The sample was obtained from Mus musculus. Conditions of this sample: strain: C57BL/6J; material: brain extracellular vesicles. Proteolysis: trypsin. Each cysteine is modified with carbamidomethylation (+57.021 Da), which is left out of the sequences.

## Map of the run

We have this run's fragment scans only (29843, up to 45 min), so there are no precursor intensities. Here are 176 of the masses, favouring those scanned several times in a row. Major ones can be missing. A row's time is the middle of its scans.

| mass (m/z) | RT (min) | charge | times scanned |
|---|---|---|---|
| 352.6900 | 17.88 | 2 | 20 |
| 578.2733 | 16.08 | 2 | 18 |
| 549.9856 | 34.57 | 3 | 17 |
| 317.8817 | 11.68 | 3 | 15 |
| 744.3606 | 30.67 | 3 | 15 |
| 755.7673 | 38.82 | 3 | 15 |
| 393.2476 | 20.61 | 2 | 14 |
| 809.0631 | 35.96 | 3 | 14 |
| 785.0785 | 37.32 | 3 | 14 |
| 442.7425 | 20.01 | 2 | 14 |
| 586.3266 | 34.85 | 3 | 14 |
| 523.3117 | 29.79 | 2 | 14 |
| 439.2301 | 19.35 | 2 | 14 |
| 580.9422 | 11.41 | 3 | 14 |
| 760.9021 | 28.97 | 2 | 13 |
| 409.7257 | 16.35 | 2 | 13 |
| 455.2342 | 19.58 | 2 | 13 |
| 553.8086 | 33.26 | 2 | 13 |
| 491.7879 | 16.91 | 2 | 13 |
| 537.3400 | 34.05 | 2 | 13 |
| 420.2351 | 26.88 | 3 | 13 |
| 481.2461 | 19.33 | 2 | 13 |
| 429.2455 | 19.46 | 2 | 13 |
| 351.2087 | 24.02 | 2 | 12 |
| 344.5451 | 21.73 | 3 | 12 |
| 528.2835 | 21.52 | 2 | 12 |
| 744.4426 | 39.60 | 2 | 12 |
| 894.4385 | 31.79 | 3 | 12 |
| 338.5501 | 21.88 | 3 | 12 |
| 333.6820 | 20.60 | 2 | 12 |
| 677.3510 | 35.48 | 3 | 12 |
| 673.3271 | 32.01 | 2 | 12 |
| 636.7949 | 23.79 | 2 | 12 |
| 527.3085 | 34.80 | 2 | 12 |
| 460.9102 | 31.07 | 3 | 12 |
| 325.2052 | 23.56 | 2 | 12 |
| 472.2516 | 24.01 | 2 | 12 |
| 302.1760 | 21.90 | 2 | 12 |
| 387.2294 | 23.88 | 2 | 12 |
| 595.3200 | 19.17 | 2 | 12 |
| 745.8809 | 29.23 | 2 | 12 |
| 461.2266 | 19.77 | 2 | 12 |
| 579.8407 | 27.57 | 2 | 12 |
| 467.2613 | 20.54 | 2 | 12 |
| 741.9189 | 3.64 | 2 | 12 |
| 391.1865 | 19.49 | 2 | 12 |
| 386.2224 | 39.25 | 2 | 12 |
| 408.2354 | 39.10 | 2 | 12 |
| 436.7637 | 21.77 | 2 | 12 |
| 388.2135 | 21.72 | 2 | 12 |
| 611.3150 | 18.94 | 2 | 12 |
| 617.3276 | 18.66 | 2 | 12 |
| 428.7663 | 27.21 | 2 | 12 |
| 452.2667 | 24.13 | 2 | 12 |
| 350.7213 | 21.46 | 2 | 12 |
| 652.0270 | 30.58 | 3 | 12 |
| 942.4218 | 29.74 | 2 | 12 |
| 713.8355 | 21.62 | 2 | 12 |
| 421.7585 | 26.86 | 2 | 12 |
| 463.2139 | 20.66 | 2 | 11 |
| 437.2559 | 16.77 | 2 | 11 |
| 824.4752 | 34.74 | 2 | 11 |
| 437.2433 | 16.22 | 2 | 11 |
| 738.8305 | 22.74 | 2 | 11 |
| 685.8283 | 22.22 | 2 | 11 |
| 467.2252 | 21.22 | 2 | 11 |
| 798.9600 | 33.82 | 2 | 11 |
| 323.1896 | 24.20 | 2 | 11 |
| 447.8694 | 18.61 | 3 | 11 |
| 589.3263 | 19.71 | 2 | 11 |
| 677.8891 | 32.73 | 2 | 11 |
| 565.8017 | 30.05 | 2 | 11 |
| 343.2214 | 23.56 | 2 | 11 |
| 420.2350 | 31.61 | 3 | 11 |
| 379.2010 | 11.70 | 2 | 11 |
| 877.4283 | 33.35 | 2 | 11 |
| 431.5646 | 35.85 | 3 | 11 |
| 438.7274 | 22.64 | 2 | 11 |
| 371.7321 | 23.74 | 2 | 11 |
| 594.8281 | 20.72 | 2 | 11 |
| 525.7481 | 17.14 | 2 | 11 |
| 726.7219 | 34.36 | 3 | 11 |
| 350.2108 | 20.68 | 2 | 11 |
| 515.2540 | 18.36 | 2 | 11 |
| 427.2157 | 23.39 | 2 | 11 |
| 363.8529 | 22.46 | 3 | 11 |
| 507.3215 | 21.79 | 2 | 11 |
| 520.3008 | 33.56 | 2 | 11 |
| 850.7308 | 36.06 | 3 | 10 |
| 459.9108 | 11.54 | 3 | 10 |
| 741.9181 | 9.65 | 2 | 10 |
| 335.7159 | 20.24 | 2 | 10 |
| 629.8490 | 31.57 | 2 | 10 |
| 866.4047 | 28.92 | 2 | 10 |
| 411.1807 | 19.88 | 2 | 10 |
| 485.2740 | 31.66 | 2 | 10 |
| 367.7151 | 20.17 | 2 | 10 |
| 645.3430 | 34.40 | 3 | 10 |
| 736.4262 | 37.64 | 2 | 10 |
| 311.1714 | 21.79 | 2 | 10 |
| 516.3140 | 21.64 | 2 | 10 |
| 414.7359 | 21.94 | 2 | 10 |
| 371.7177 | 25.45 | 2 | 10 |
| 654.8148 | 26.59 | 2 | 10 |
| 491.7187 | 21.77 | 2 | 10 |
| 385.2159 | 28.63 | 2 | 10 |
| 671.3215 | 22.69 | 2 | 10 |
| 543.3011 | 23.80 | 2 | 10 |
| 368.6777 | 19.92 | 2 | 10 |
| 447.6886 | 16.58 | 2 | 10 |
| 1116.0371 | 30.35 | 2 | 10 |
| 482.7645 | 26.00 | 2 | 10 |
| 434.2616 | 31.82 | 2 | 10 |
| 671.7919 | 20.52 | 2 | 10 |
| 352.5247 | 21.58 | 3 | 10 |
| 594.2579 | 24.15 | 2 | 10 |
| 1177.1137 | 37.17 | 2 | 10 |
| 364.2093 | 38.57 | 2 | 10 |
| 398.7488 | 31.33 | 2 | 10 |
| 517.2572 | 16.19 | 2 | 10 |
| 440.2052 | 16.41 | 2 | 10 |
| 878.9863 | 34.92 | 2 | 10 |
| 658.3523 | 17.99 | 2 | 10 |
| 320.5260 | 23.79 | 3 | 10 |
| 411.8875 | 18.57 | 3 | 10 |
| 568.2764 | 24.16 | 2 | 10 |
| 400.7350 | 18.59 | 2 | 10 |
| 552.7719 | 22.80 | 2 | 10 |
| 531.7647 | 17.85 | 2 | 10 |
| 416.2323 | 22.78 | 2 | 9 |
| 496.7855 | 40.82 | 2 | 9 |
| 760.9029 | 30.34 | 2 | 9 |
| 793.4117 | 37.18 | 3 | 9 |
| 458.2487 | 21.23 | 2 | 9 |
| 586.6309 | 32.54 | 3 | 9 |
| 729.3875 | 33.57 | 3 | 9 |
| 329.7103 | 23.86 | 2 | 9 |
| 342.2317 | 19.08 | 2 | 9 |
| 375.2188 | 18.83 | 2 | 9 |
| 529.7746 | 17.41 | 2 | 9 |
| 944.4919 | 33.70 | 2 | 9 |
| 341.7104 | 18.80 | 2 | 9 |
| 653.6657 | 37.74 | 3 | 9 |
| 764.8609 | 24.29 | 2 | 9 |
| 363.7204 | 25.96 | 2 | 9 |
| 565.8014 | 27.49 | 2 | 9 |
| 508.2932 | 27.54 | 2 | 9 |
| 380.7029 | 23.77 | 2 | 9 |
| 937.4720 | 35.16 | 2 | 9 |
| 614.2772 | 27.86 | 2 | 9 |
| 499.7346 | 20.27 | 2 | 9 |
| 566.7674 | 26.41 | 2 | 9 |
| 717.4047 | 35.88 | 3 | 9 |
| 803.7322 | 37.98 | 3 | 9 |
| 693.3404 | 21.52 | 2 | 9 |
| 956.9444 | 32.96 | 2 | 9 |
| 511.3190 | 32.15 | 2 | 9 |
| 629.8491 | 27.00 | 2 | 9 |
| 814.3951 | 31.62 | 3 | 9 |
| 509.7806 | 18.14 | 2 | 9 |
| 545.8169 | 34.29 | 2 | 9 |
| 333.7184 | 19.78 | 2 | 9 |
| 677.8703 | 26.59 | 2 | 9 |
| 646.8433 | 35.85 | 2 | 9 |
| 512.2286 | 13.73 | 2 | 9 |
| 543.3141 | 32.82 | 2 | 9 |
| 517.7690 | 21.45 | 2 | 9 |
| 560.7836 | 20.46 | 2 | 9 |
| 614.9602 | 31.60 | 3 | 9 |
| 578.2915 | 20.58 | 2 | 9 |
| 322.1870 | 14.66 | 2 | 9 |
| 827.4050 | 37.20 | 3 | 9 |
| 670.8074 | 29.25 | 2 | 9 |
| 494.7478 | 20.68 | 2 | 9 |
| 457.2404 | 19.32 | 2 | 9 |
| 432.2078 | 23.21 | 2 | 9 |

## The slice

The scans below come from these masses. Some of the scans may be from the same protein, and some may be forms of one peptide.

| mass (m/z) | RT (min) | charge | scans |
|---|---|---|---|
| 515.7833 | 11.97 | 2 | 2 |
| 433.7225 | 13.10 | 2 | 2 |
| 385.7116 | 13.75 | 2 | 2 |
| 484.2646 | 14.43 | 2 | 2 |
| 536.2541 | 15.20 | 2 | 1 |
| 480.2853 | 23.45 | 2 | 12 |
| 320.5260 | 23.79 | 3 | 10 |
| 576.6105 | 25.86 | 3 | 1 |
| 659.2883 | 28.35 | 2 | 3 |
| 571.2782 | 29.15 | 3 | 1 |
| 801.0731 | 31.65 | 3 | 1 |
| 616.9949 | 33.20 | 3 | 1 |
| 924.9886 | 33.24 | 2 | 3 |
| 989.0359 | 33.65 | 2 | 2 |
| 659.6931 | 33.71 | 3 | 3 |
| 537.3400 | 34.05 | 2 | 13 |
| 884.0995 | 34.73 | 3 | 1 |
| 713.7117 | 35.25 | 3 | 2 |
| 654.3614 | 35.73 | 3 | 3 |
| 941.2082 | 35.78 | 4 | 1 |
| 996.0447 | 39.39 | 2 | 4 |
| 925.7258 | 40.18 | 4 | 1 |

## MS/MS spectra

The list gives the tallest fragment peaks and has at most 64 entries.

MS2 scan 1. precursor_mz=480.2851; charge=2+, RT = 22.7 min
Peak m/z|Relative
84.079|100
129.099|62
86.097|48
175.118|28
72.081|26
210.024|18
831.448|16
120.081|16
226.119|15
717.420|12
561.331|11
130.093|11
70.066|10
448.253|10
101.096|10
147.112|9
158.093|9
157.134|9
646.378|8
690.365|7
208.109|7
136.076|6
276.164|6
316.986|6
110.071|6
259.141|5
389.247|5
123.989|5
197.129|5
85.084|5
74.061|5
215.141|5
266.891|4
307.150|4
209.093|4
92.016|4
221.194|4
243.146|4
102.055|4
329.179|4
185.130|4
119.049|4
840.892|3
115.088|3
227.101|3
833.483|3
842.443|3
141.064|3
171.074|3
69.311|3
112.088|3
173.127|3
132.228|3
Best match: KNAGSLLTR [very strong, 99%]
Protein: V-type proton ATPase subunit C 1 (Atp6v1c1, Q9Z1G3)
Peak identities: 175.118: y1; 276.164: y2; 389.247: y3; 646.378: y6; 717.420: y7; 831.448: y8; 243.146: b2; 158.093: y1-NH3; 259.141: y2-NH3; 226.119: b2-NH3; 329.179: internal AGSL; 74.061: immonium T; 86.097: immonium L/I; 112.088: immonium R-NH3

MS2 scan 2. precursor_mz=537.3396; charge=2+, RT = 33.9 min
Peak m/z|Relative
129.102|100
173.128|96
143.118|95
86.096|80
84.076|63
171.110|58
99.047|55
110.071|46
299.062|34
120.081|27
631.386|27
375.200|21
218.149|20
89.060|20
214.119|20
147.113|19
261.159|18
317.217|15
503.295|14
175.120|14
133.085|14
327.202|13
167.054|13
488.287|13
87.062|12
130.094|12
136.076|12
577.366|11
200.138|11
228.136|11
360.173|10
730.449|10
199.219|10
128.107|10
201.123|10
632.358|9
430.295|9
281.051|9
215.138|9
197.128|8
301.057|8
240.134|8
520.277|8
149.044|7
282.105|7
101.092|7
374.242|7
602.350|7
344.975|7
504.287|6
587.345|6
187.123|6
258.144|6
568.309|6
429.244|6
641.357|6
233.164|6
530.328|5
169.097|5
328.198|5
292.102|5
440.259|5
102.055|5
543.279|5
Best match: AVVNLFLVAK [very strong, 99%]
Protein: Vesicular inhibitory amino acid transporter (Slc32a1, O35633)
Peak identities: 147.113: y1; 218.149: y2; 317.217: y3; 430.295: y4; 577.366: y5; 171.110: b2; 129.102: y1-H2O; 200.138: y2-H2O; 201.123: y2-NH3; 143.118: a2; 327.202: internal VNL; 374.242: internal LFL; 375.200: internal NLF; 488.287: internal NLFL; 86.096: immonium L/I; 120.081: immonium F

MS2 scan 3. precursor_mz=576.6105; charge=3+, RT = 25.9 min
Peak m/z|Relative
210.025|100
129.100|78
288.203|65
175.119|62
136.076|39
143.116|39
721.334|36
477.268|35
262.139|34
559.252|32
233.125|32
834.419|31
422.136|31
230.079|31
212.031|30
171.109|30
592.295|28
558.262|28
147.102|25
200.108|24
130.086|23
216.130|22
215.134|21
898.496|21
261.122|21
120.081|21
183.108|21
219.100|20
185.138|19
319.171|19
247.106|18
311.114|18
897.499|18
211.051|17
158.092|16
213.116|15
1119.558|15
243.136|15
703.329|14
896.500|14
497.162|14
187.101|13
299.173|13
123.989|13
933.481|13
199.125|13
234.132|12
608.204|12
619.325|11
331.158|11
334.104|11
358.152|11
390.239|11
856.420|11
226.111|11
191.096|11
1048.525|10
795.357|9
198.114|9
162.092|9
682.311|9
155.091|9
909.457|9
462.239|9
Best match: VAQYM(ox)ADVLEDSKDK [very strong, 99%]
Protein: V-type proton ATPase subunit C 1 (Atp6v1c1, Q9Z1G3)
Peak identities: 262.139: y2; 390.239: y3; 477.268: y4; 592.295: y5; 721.334: y6; 834.419: y7; 933.481: y8; 1048.525: y9; 1119.558: y10; 299.173: b3; 462.239: b4; 130.086: y1-NH3; 703.329: y6-H2O; 143.116: a2; 136.076: immonium Y

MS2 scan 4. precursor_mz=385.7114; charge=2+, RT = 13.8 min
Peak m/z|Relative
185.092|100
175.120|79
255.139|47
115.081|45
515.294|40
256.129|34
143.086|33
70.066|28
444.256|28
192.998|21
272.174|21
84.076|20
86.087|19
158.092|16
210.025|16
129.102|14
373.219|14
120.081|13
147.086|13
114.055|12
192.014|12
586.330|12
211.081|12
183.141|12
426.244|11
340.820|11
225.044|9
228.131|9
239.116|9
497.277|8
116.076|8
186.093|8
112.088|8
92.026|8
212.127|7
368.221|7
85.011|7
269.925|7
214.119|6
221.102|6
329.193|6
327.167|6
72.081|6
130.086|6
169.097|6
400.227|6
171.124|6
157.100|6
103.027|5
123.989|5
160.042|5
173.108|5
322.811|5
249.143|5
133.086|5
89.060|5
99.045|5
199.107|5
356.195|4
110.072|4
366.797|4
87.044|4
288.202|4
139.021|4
Best match: (ac)-AAAAATPR [very strong, 99%]
Protein: Ceramide synthase 1 (Cers1, P27545)
Peak identities: 175.120: y1; 272.174: y2; 373.219: y3; 444.256: y4; 515.294: y5; 586.330: y6; 114.055: b1; 185.092: b2; 256.129: b3; 327.167: b4; 158.092: y1-NH3; 356.195: y3-NH3; 426.244: y4-H2O; 214.119: y4-NH3++; 497.277: y5-H2O; 249.143: y5-H2O++; 157.100: a2; 228.131: a3; 199.107: internal TP; 70.066: immonium P; 112.088: immonium R-NH3

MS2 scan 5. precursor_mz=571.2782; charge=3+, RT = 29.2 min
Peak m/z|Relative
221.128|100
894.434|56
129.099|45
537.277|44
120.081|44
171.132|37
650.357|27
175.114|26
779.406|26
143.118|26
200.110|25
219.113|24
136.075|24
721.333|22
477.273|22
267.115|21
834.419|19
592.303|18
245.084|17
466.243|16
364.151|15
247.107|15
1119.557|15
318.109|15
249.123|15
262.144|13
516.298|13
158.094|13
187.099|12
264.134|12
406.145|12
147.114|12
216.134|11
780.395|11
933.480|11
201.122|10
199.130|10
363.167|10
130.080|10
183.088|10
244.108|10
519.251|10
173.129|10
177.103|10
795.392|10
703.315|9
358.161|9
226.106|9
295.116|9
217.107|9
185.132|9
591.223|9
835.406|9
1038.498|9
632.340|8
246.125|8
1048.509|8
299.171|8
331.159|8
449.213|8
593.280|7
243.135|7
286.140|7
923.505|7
Against scan 3, this peptide measures about 16.00 Da lighter. Recurring here: that scan's y2, y4, y5, y6, y7, y8, y9 and y10.
Best match: VAQYMADVLEDSKDK [very strong, 99%]
Protein: V-type proton ATPase subunit C 1 (Atp6v1c1, Q9Z1G3)
Peak identities: 147.114: y1; 262.144: y2; 477.273: y4; 592.303: y5; 721.333: y6; 834.419: y7; 933.480: y8; 1048.509: y9; 1119.557: y10; 299.171: b3; 593.280: b5; 703.315: y6-H2O; 143.118: a2; 136.075: immonium Y
Likely interfering peptide: TFDEIASGFR/2 at m/z 571.78, with 249.123: b2; 364.151: b3; 466.243: y4; 537.277: y5; 779.406: y7; 894.434: y8

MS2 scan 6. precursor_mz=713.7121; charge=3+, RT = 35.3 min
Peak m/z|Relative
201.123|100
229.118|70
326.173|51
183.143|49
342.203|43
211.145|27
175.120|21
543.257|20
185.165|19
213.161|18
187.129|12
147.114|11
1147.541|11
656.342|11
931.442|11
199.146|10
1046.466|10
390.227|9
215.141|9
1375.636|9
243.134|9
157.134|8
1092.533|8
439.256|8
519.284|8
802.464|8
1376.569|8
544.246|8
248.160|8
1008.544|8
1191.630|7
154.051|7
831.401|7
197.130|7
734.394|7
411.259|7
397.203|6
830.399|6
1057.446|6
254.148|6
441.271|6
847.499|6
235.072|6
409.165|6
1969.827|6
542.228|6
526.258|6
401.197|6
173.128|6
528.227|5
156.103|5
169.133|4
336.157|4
Best match: DILVLPLDLTDTSSHEAATK [very strong, 99%]
Protein: Dehydrogenase/reductase SDR family member 7 (Dhrs7, Q9CXR1)
Peak identities: 147.114: y1; 248.160: y2; 390.227: y4; 519.284: y5; 656.342: y6; 830.399: y8; 931.442: y9; 1046.466: y10; 1147.541: y11; 1375.636: y13; 229.118: b2; 342.203: b3; 441.271: b4; 201.123: a2; 185.165: internal LV-CO; 211.145: internal LP; 213.161: internal LV; 326.173: internal PLD; 439.256: internal LPLD

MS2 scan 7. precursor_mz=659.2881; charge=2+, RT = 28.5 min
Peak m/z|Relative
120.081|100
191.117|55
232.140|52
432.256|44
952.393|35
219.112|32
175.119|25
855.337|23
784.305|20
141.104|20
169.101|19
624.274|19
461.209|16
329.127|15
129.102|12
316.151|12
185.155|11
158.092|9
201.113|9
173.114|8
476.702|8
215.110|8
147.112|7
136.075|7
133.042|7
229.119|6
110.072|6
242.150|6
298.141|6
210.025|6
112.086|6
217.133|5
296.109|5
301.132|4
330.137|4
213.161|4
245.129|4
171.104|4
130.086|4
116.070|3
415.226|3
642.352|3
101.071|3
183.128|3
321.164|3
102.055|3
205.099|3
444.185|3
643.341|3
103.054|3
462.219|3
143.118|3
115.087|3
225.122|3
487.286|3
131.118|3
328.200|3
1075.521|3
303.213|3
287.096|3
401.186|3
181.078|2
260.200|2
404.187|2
Best match: AFFPACYGGDGR [very strong, 99%]
Protein: Vesicular inhibitory amino acid transporter (Slc32a1, O35633)
Peak identities: 175.119: y1; 232.140: y2; 404.187: y4; 461.209: y5; 624.274: y6; 784.305: y7; 855.337: y8; 952.393: y9; 476.702: y9++; 219.112: b2; 158.092: y1-NH3; 330.137: y3-NH3; 444.185: y5-NH3; 191.117: a2; 217.133: internal FP-CO; 245.129: internal FP; 287.096: internal GGDG; 329.127: internal PAC; 112.086: immonium R-NH3; 120.081: immonium F; 133.042: immonium C(cam); 136.075: immonium Y

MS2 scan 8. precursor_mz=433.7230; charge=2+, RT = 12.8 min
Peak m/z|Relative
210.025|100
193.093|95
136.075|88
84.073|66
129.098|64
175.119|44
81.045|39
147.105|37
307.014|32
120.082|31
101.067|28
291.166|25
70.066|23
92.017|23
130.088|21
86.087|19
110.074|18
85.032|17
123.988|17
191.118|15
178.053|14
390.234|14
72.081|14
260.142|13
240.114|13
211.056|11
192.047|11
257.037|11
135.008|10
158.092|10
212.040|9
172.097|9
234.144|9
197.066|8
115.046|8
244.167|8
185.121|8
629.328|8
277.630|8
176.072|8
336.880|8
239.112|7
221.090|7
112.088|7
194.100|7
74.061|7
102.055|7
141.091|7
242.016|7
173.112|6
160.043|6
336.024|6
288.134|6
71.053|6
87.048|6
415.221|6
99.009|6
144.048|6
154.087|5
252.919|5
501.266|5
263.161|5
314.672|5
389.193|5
Best match: GYQQVGSK [very strong, 98%]
Protein: Protein disulfide isomerase Creld1 (Creld1, Q91XD7)
Peak identities: 234.144: y2; 291.166: y3; 390.234: y4; 221.090: b2; 130.088: y1-NH3; 501.266: y5-NH3; 629.328: y6-NH3; 314.672: y6-H2O++; 72.081: immonium V; 136.075: immonium Y

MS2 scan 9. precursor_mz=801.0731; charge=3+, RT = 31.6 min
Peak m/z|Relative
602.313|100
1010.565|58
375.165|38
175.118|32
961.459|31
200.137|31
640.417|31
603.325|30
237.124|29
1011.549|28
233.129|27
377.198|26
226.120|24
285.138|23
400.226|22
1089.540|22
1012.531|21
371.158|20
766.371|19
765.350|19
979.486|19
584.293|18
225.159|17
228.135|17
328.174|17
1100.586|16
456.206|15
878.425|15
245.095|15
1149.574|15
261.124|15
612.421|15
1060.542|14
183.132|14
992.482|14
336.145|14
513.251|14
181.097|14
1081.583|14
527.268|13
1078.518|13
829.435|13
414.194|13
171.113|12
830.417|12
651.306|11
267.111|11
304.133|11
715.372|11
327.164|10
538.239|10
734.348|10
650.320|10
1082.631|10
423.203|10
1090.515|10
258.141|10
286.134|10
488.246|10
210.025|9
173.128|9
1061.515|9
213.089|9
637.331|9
Best match: NLDAVHDITVAYPYNIPQTEK [very strong, 99%]
Protein: Lysocardiolipin acyltransferase 1 (Lclat1, Q3UN02)
Peak identities: 377.198: y3; 602.313: y5; 829.435: y7; 992.482: y8; 1089.540: y9; 228.135: b2; 414.194: b4; 650.320: b6; 765.350: b7; 878.425: b8; 979.486: b9; 1149.574: b11; 258.141: y2-H2O; 584.293: y5-H2O; 488.246: y8-NH3++; 1078.518: y19-H2O++; 961.459: b9-H2O; 1060.542: b10-H2O; 1061.515: b10-NH3; 200.137: a2; 327.164: internal PQT; 375.165: internal PYN; 456.206: internal PQTE

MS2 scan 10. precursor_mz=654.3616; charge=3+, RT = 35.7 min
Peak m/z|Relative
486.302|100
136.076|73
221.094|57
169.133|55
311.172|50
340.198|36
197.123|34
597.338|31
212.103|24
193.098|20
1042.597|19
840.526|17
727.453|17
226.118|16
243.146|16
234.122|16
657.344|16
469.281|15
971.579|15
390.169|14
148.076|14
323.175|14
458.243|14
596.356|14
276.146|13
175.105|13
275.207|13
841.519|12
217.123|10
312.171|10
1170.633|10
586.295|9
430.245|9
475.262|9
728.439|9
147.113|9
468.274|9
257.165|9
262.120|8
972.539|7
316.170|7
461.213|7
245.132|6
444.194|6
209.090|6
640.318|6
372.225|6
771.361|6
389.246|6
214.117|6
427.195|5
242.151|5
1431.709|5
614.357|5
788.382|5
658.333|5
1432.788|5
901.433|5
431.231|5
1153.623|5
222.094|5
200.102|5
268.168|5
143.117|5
Best match: YGLPVNFQAMLLQPNKK [very strong, 99%]
Protein: V-type proton ATPase subunit C 1 (Atp6v1c1, Q9Z1G3)
Peak identities: 147.113: y1; 275.207: y2; 389.246: y3; 486.302: y4; 614.357: y5; 727.453: y6; 840.526: y7; 971.579: y8; 1042.597: y9; 221.094: b2; 431.231: b4; 372.225: y3-NH3; 469.281: y4-NH3; 597.338: y5-NH3; 1153.623: y10-NH3; 316.170: b3-H2O; 193.098: a2; 200.102: internal QA; 212.103: internal PN; 214.117: internal VN; 226.118: internal QP; 234.122: internal NF-CO; 242.151: internal LQ; 243.146: internal NK; 245.132: internal ML; 262.120: internal NF; 311.172: internal PVN; 340.198: internal PNK; 461.213: internal NFQA; 586.295: internal PVNFQ; 136.076: immonium Y

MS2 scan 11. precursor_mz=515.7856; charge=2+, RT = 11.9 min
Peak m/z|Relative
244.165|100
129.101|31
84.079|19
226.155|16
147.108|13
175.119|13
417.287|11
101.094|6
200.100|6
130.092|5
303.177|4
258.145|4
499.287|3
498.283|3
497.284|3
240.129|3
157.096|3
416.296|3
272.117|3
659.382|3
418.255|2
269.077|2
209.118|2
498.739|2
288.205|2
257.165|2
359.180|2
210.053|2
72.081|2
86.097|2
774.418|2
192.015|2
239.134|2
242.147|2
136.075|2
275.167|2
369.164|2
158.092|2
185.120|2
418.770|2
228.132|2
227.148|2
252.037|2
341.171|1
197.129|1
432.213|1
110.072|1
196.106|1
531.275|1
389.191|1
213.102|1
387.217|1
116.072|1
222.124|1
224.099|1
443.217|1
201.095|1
Best match: KQDKVEQR [strong, 90%]
Protein: T-complex protein 1 subunit eta (Cct7, P80313)
Peak identities: 175.119: y1; 303.177: y2; 432.213: y3; 659.382: y5; 774.418: y6; 257.165: b2; 158.092: y1-NH3; 443.217: y7-NH3++; 72.081: immonium V

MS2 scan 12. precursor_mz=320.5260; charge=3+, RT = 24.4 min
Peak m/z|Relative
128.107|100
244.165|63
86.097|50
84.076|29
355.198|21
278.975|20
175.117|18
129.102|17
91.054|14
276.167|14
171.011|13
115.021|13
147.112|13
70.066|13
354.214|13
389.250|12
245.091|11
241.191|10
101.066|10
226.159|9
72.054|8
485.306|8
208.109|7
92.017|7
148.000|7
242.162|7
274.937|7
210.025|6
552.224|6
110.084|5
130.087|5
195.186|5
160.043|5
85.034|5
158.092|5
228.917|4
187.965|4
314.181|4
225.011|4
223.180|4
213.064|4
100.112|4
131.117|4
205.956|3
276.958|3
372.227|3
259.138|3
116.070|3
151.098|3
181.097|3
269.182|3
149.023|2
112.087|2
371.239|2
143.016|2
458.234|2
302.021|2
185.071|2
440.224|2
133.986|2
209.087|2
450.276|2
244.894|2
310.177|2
The same neutral mass as scan 1, in a different charge state, but 2 min later. Recurring here: scan 1's y1, y2 and y3.
Best match: KNAGSLLTR [very strong, 99%]
Protein: V-type proton ATPase subunit C 1 (Atp6v1c1, Q9Z1G3)
Peak identities: 175.117: y1; 276.167: y2; 389.250: y3; 314.181: b3; 458.234: b5; 158.092: y1-NH3; 259.138: y2-NH3; 371.239: y3-H2O; 372.227: y3-NH3; 485.306: y4-NH3; 440.224: b5-H2O; 86.097: immonium L/I; 112.087: immonium R-NH3

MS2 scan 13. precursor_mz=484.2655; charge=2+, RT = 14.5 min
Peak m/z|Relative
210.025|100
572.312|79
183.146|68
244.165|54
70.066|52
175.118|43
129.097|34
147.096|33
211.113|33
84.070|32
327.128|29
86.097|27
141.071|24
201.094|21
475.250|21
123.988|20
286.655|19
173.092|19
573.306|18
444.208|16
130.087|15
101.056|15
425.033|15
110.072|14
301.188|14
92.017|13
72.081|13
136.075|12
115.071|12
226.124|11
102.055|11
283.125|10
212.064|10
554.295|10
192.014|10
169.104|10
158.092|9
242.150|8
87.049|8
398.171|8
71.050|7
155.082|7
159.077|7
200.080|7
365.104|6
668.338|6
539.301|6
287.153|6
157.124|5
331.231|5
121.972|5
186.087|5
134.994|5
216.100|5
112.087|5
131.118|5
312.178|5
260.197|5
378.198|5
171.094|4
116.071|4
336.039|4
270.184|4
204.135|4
Best match: GGAPLPPSGSK [strong, 90%]
Protein: Vesicular inhibitory amino acid transporter (Slc32a1, O35633)
Peak identities: 378.198: y4; 475.250: y5; 286.655: y6++; 186.087: b3; 130.087: y1-NH3; 554.295: y6-H2O; 158.092: a3; 70.066: immonium P; 86.097: immonium L/I

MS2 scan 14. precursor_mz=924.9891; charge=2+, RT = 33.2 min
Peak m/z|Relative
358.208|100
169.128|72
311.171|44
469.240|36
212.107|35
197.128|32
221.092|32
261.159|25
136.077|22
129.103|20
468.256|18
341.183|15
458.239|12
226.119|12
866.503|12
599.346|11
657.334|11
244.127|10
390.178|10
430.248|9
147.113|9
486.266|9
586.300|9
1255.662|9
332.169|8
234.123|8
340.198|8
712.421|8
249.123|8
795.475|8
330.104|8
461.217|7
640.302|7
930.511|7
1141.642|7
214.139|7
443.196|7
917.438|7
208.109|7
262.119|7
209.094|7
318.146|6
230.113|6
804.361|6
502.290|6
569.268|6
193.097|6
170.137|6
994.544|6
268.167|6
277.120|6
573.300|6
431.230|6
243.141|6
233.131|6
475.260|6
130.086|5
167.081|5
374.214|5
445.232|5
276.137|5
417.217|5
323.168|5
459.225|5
Compared with scan 10, this peptide measures about 112.10 Da lighter. Shared peaks include that scan's b2, b4 and y1. Shifted by that mass: that scan's y9 to 930.511 (y8 here).
Best match: YGLPVNFQAM(ox)LLQPNK [very strong, 98%]
Protein: V-type proton ATPase subunit C 1 (Atp6v1c1, Q9Z1G3)
Peak identities: 147.113: y1; 261.159: y2; 358.208: y3; 486.266: y4; 599.346: y5; 712.421: y6; 930.511: y8; 221.092: b2; 431.230: b4; 129.103: y1-H2O; 130.086: y1-NH3; 244.127: y2-NH3; 340.198: y3-H2O; 341.183: y3-NH3; 468.256: y4-H2O; 469.240: y4-NH3; 795.475: y7-CH4SO; 866.503: y8-CH4SO; 1141.642: y10-CH4SO; 193.097: a2; 268.167: internal GLP; 311.171: internal PVN; 390.178: internal NFQ; 458.239: internal PVNF; 461.217: internal NFQA; 586.300: internal PVNFQ; 657.334: internal PVNFQA; 136.077: immonium Y

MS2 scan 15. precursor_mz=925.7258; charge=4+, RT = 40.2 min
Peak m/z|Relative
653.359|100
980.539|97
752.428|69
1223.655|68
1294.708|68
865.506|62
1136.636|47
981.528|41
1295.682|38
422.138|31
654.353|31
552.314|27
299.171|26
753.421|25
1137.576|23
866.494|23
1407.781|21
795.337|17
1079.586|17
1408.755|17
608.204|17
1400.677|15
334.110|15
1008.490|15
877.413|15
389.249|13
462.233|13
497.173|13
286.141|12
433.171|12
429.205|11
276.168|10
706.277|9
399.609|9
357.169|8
Best match: VAQYM(ox)ADVLEDSKDKVQENLLASGVDLVTYITR [strong, 90%]
Protein: V-type proton ATPase subunit C 1 (Atp6v1c1, Q9Z1G3)
Peak identities: 276.168: y2; 389.249: y3; 552.314: y4; 653.359: y5; 752.428: y6; 865.506: y7; 980.539: y8; 1136.636: y10; 1223.655: y11; 1294.708: y12; 1407.781: y13; 299.171: b3; 462.233: b4; 795.337: b7; 286.141: internal ADV; 433.171: internal M(ox)ADV

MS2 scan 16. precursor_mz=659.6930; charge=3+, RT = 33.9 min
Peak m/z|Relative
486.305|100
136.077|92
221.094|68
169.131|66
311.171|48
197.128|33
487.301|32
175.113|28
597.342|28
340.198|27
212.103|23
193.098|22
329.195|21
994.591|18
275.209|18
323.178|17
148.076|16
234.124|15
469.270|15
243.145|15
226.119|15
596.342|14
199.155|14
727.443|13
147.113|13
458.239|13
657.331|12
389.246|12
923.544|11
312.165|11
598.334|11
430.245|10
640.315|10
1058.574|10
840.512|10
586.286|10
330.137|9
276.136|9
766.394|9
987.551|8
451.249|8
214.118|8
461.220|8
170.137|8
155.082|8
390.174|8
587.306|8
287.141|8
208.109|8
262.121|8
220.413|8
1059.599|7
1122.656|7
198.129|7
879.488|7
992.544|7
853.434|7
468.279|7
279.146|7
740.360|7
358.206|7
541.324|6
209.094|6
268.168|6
Compared with scan 10, the neutral mass is about 15.99 Da heavier. Recurring here: that scan's b2, y1, y2, y3, y4 and y6. Moved by the same mass: that scan's y8 to 987.551.
Best match: YGLPVNFQAM(ox)LLQPNKK [strong, 90%]
Protein: V-type proton ATPase subunit C 1 (Atp6v1c1, Q9Z1G3)
Peak identities: 147.113: y1; 275.209: y2; 389.246: y3; 486.305: y4; 727.443: y6; 987.551: y8; 221.094: b2; 469.270: y4-NH3; 597.342: y5-NH3; 1122.656: y10-CH4SO; 193.098: a2; 268.168: internal GLP; 311.171: internal PVN; 340.198: internal PNK; 390.174: internal NFQ; 458.239: internal PVNF; 657.331: internal PVNFQA; 136.077: immonium Y

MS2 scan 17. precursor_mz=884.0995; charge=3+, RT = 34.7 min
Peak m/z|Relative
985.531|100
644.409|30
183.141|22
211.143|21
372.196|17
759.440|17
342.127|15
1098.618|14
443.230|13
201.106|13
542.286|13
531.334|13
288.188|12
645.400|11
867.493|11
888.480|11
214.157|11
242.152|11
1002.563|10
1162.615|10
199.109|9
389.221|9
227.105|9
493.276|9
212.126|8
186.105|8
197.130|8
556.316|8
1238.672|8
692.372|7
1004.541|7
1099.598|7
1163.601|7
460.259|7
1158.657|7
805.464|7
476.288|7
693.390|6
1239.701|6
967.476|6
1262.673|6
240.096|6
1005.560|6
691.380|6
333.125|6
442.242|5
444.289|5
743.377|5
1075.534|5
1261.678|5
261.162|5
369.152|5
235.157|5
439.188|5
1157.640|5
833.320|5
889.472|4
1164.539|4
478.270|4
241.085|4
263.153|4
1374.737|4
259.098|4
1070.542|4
Best match: QLFALSCAAEEQGM(ox)LPEDLSGVIR [strong, 90%]
Protein: Guanine nucleotide-binding protein G(i) subunit alpha-2 (Gnai2, P08752)
Peak identities: 444.289: y4; 531.334: y5; 644.409: y6; 759.440: y7; 888.480: y8; 985.531: y9; 493.276: y9++; 1098.618: y10; 242.152: b2; 389.221: b3; 460.259: b4; 1238.672: y12-CH4SO; 372.196: b3-NH3; 442.242: b4-H2O; 443.230: b4-NH3; 556.316: b5-NH3; 214.157: a2; 199.109: internal PE-CO; 211.143: internal LP; 227.105: internal PE; 261.162: internal LF; 333.125: internal QGM(ox)

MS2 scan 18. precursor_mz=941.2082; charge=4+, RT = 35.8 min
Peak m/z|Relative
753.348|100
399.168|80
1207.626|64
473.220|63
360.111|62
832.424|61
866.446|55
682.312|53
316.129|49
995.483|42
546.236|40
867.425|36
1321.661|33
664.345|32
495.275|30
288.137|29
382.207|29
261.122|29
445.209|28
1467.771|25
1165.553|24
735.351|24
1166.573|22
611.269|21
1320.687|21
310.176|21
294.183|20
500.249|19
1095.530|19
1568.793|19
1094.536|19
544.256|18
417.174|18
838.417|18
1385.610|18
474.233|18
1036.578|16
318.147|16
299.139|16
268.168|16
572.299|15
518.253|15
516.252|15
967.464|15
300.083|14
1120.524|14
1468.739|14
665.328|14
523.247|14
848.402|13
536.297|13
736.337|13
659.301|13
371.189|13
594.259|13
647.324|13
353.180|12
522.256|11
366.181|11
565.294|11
Best match: HLDSSAAAIIDAPM(ox)DIPGLNLSQQEYYPYVYYK [strong, 90%]
Protein: V-type proton ATPase subunit C 1 (Atp6v1c1, Q9Z1G3)
Peak identities: 310.176: y2; 572.299: y4; 832.424: y6; 995.483: y7; 366.181: b3; 611.269: b6; 682.312: b7; 753.348: b8; 866.446: b9; 1094.536: b11; 735.351: b8-H2O; 1165.553: b23-NH3++; 316.129: internal APM(ox); 382.207: internal PGLN; 1095.530: b11 13C

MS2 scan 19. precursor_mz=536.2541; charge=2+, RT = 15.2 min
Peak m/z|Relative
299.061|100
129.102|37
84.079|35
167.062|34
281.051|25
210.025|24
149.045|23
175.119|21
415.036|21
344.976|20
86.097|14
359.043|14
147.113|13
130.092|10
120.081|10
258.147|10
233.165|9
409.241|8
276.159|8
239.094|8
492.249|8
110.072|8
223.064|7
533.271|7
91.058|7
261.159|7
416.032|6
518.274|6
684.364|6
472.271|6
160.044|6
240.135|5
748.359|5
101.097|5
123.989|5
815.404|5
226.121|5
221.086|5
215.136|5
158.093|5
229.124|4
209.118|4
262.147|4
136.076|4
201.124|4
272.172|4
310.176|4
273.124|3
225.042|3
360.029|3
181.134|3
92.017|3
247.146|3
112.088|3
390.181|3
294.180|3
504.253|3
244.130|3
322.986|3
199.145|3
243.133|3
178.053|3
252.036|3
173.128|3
Best match: unidentified

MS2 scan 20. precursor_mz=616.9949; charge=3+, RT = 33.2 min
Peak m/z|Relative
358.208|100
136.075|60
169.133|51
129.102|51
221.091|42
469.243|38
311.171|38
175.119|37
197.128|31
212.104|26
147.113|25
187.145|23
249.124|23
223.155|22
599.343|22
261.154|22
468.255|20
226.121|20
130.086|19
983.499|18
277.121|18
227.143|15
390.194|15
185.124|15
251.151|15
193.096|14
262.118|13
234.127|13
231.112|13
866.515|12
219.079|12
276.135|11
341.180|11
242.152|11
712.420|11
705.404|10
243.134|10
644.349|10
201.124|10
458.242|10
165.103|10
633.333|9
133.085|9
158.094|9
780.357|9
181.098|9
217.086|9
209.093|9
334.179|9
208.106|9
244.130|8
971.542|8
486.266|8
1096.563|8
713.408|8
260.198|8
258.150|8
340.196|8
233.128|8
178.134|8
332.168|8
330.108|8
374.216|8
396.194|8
The same neutral mass as scan 14, in a different charge state and at about the same time. Shared peaks include that scan's b2, y1, y2, y3, y4 and y5.
Best match: YGLPVNFQAM(ox)LLQPNK [very strong, 99%]
Protein: V-type proton ATPase subunit C 1 (Atp6v1c1, Q9Z1G3)
Peak identities: 147.113: y1; 261.154: y2; 358.208: y3; 486.266: y4; 599.343: y5; 221.091: b2; 334.179: b3; 644.349: b6; 129.102: y1-H2O; 130.086: y1-NH3; 244.130: y2-NH3; 340.196: y3-H2O; 341.180: y3-NH3; 468.255: y4-H2O; 469.243: y4-NH3; 193.096: a2; 311.171: internal PVN; 136.075: immonium Y

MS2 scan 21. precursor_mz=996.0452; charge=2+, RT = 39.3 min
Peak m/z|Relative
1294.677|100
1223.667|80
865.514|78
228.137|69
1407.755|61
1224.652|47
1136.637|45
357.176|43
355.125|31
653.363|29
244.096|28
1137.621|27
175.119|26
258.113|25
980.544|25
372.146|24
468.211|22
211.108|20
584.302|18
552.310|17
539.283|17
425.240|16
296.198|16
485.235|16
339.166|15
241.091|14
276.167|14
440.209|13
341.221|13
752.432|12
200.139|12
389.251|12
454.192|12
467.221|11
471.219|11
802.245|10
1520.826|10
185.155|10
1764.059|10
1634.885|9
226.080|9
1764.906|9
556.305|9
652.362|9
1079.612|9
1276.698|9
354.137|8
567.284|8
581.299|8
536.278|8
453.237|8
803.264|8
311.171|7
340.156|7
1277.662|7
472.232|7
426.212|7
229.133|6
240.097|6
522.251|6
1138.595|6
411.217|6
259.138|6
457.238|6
Relative to scan 15, this peptide measures about 1708.80 Da lighter. Recurring here: scan 15's y3, y4, y5, y6, y7, y8, y10 and y11.
Best match: VQENLLASGVDLVTYITR [very strong, 99%]
Protein: V-type proton ATPase subunit C 1 (Atp6v1c1, Q9Z1G3)
Peak identities: 175.119: y1; 276.167: y2; 389.251: y3; 552.310: y4; 653.363: y5; 752.432: y6; 865.514: y7; 980.544: y8; 1079.612: y9; 1136.637: y10; 1223.667: y11; 228.137: b2; 357.176: b3; 471.219: b4; 584.302: b5; 259.138: y2-NH3; 1276.698: y12-H2O; 1277.662: y12-NH3; 211.108: b2-NH3; 339.166: b3-H2O; 340.156: b3-NH3; 454.192: b4-NH3; 567.284: b5-NH3; 200.139: a2; 341.221: internal NLL; 485.235: internal QENL

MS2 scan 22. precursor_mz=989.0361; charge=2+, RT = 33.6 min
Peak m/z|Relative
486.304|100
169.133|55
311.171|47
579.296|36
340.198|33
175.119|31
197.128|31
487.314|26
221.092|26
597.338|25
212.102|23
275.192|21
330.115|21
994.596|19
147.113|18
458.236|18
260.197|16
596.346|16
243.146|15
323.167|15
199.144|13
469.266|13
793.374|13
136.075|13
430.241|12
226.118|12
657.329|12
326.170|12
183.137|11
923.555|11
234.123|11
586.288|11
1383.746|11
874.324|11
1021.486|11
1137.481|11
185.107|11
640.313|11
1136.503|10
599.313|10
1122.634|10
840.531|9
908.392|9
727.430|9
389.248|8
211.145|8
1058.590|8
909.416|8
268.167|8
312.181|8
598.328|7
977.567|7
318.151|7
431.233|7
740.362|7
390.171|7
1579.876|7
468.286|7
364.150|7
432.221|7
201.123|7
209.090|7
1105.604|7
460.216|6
Same neutral mass as scan 16, in a different charge state and at about the same time. Recurring here: that scan's b2, y1, y3 and y4.
Best match: YGLPVNFQAM(ox)LLQPNKK [strong, 90%]
Protein: V-type proton ATPase subunit C 1 (Atp6v1c1, Q9Z1G3)
Peak identities: 147.113: y1; 389.248: y3; 486.304: y4; 840.531: y7; 1058.590: y9; 221.092: b2; 431.233: b4; 597.338: y5-NH3; 994.596: y9-CH4SO; 268.167: internal GLP; 311.171: internal PVN; 340.198: internal PNK; 458.236: internal PVNF; 136.075: immonium Y

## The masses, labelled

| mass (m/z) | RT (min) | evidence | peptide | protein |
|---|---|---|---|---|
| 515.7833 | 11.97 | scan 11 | KQDKVEQR | Cct7 |
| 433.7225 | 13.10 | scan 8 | GYQQVGSK | Creld1 |
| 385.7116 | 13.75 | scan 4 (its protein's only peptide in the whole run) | (ac)-AAAAATPR | Cers1 (rests on one peptide) |
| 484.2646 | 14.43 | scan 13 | GGAPLPPSGSK | Slc32a1 |
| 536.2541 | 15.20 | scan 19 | not assigned | - |
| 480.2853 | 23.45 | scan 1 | KNAGSLLTR | Atp6v1c1 |
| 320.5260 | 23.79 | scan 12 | KNAGSLLTR | Atp6v1c1 |
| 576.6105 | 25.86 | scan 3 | VAQYM(ox)ADVLEDSKDK | Atp6v1c1 |
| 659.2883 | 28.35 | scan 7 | AFFPACYGGDGR | Slc32a1 |
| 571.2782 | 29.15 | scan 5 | VAQYMADVLEDSKDK | Atp6v1c1 |
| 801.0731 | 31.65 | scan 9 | NLDAVHDITVAYPYNIPQTEK | Lclat1 |
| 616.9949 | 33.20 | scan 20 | YGLPVNFQAM(ox)LLQPNK | Atp6v1c1 |
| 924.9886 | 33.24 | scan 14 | YGLPVNFQAM(ox)LLQPNK | Atp6v1c1 |
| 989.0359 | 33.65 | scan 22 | YGLPVNFQAM(ox)LLQPNKK | Atp6v1c1 |
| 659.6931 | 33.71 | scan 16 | YGLPVNFQAM(ox)LLQPNKK | Atp6v1c1 |
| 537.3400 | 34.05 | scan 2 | AVVNLFLVAK | Slc32a1 |
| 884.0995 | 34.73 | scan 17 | QLFALSCAAEEQGM(ox)LPEDLSGVIR | Gnai2 |
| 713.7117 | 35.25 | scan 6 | DILVLPLDLTDTSSHEAATK | Dhrs7 |
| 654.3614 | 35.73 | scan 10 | YGLPVNFQAMLLQPNKK | Atp6v1c1 |
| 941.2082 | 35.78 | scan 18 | HLDSSAAAIIDAPM(ox)DIPGLNLSQQEYYPYVYYK | Atp6v1c1 |
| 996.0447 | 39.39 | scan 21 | VQENLLASGVDLVTYITR | Atp6v1c1 |
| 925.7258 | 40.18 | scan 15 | VAQYM(ox)ADVLEDSKDKVQENLLASGVDLVTYITR | Atp6v1c1 |

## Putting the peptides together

- Scans 1, 3, 5, 10, 12, 14, 15, 16, 18, 20, 21 and 22: 7 peptides of V-type proton ATPase subunit C 1 (Atp6v1c1, Q9Z1G3). These scans cover residues 72-104, 156-164, 310-326 and 341-373 of its 382 residues.
- Scans 2, 7 and 13: 3 peptides of Vesicular inhibitory amino acid transporter (Slc32a1, O35633). These scans cover residues 88-98, 380-389 and 416-427 of its 525 residues.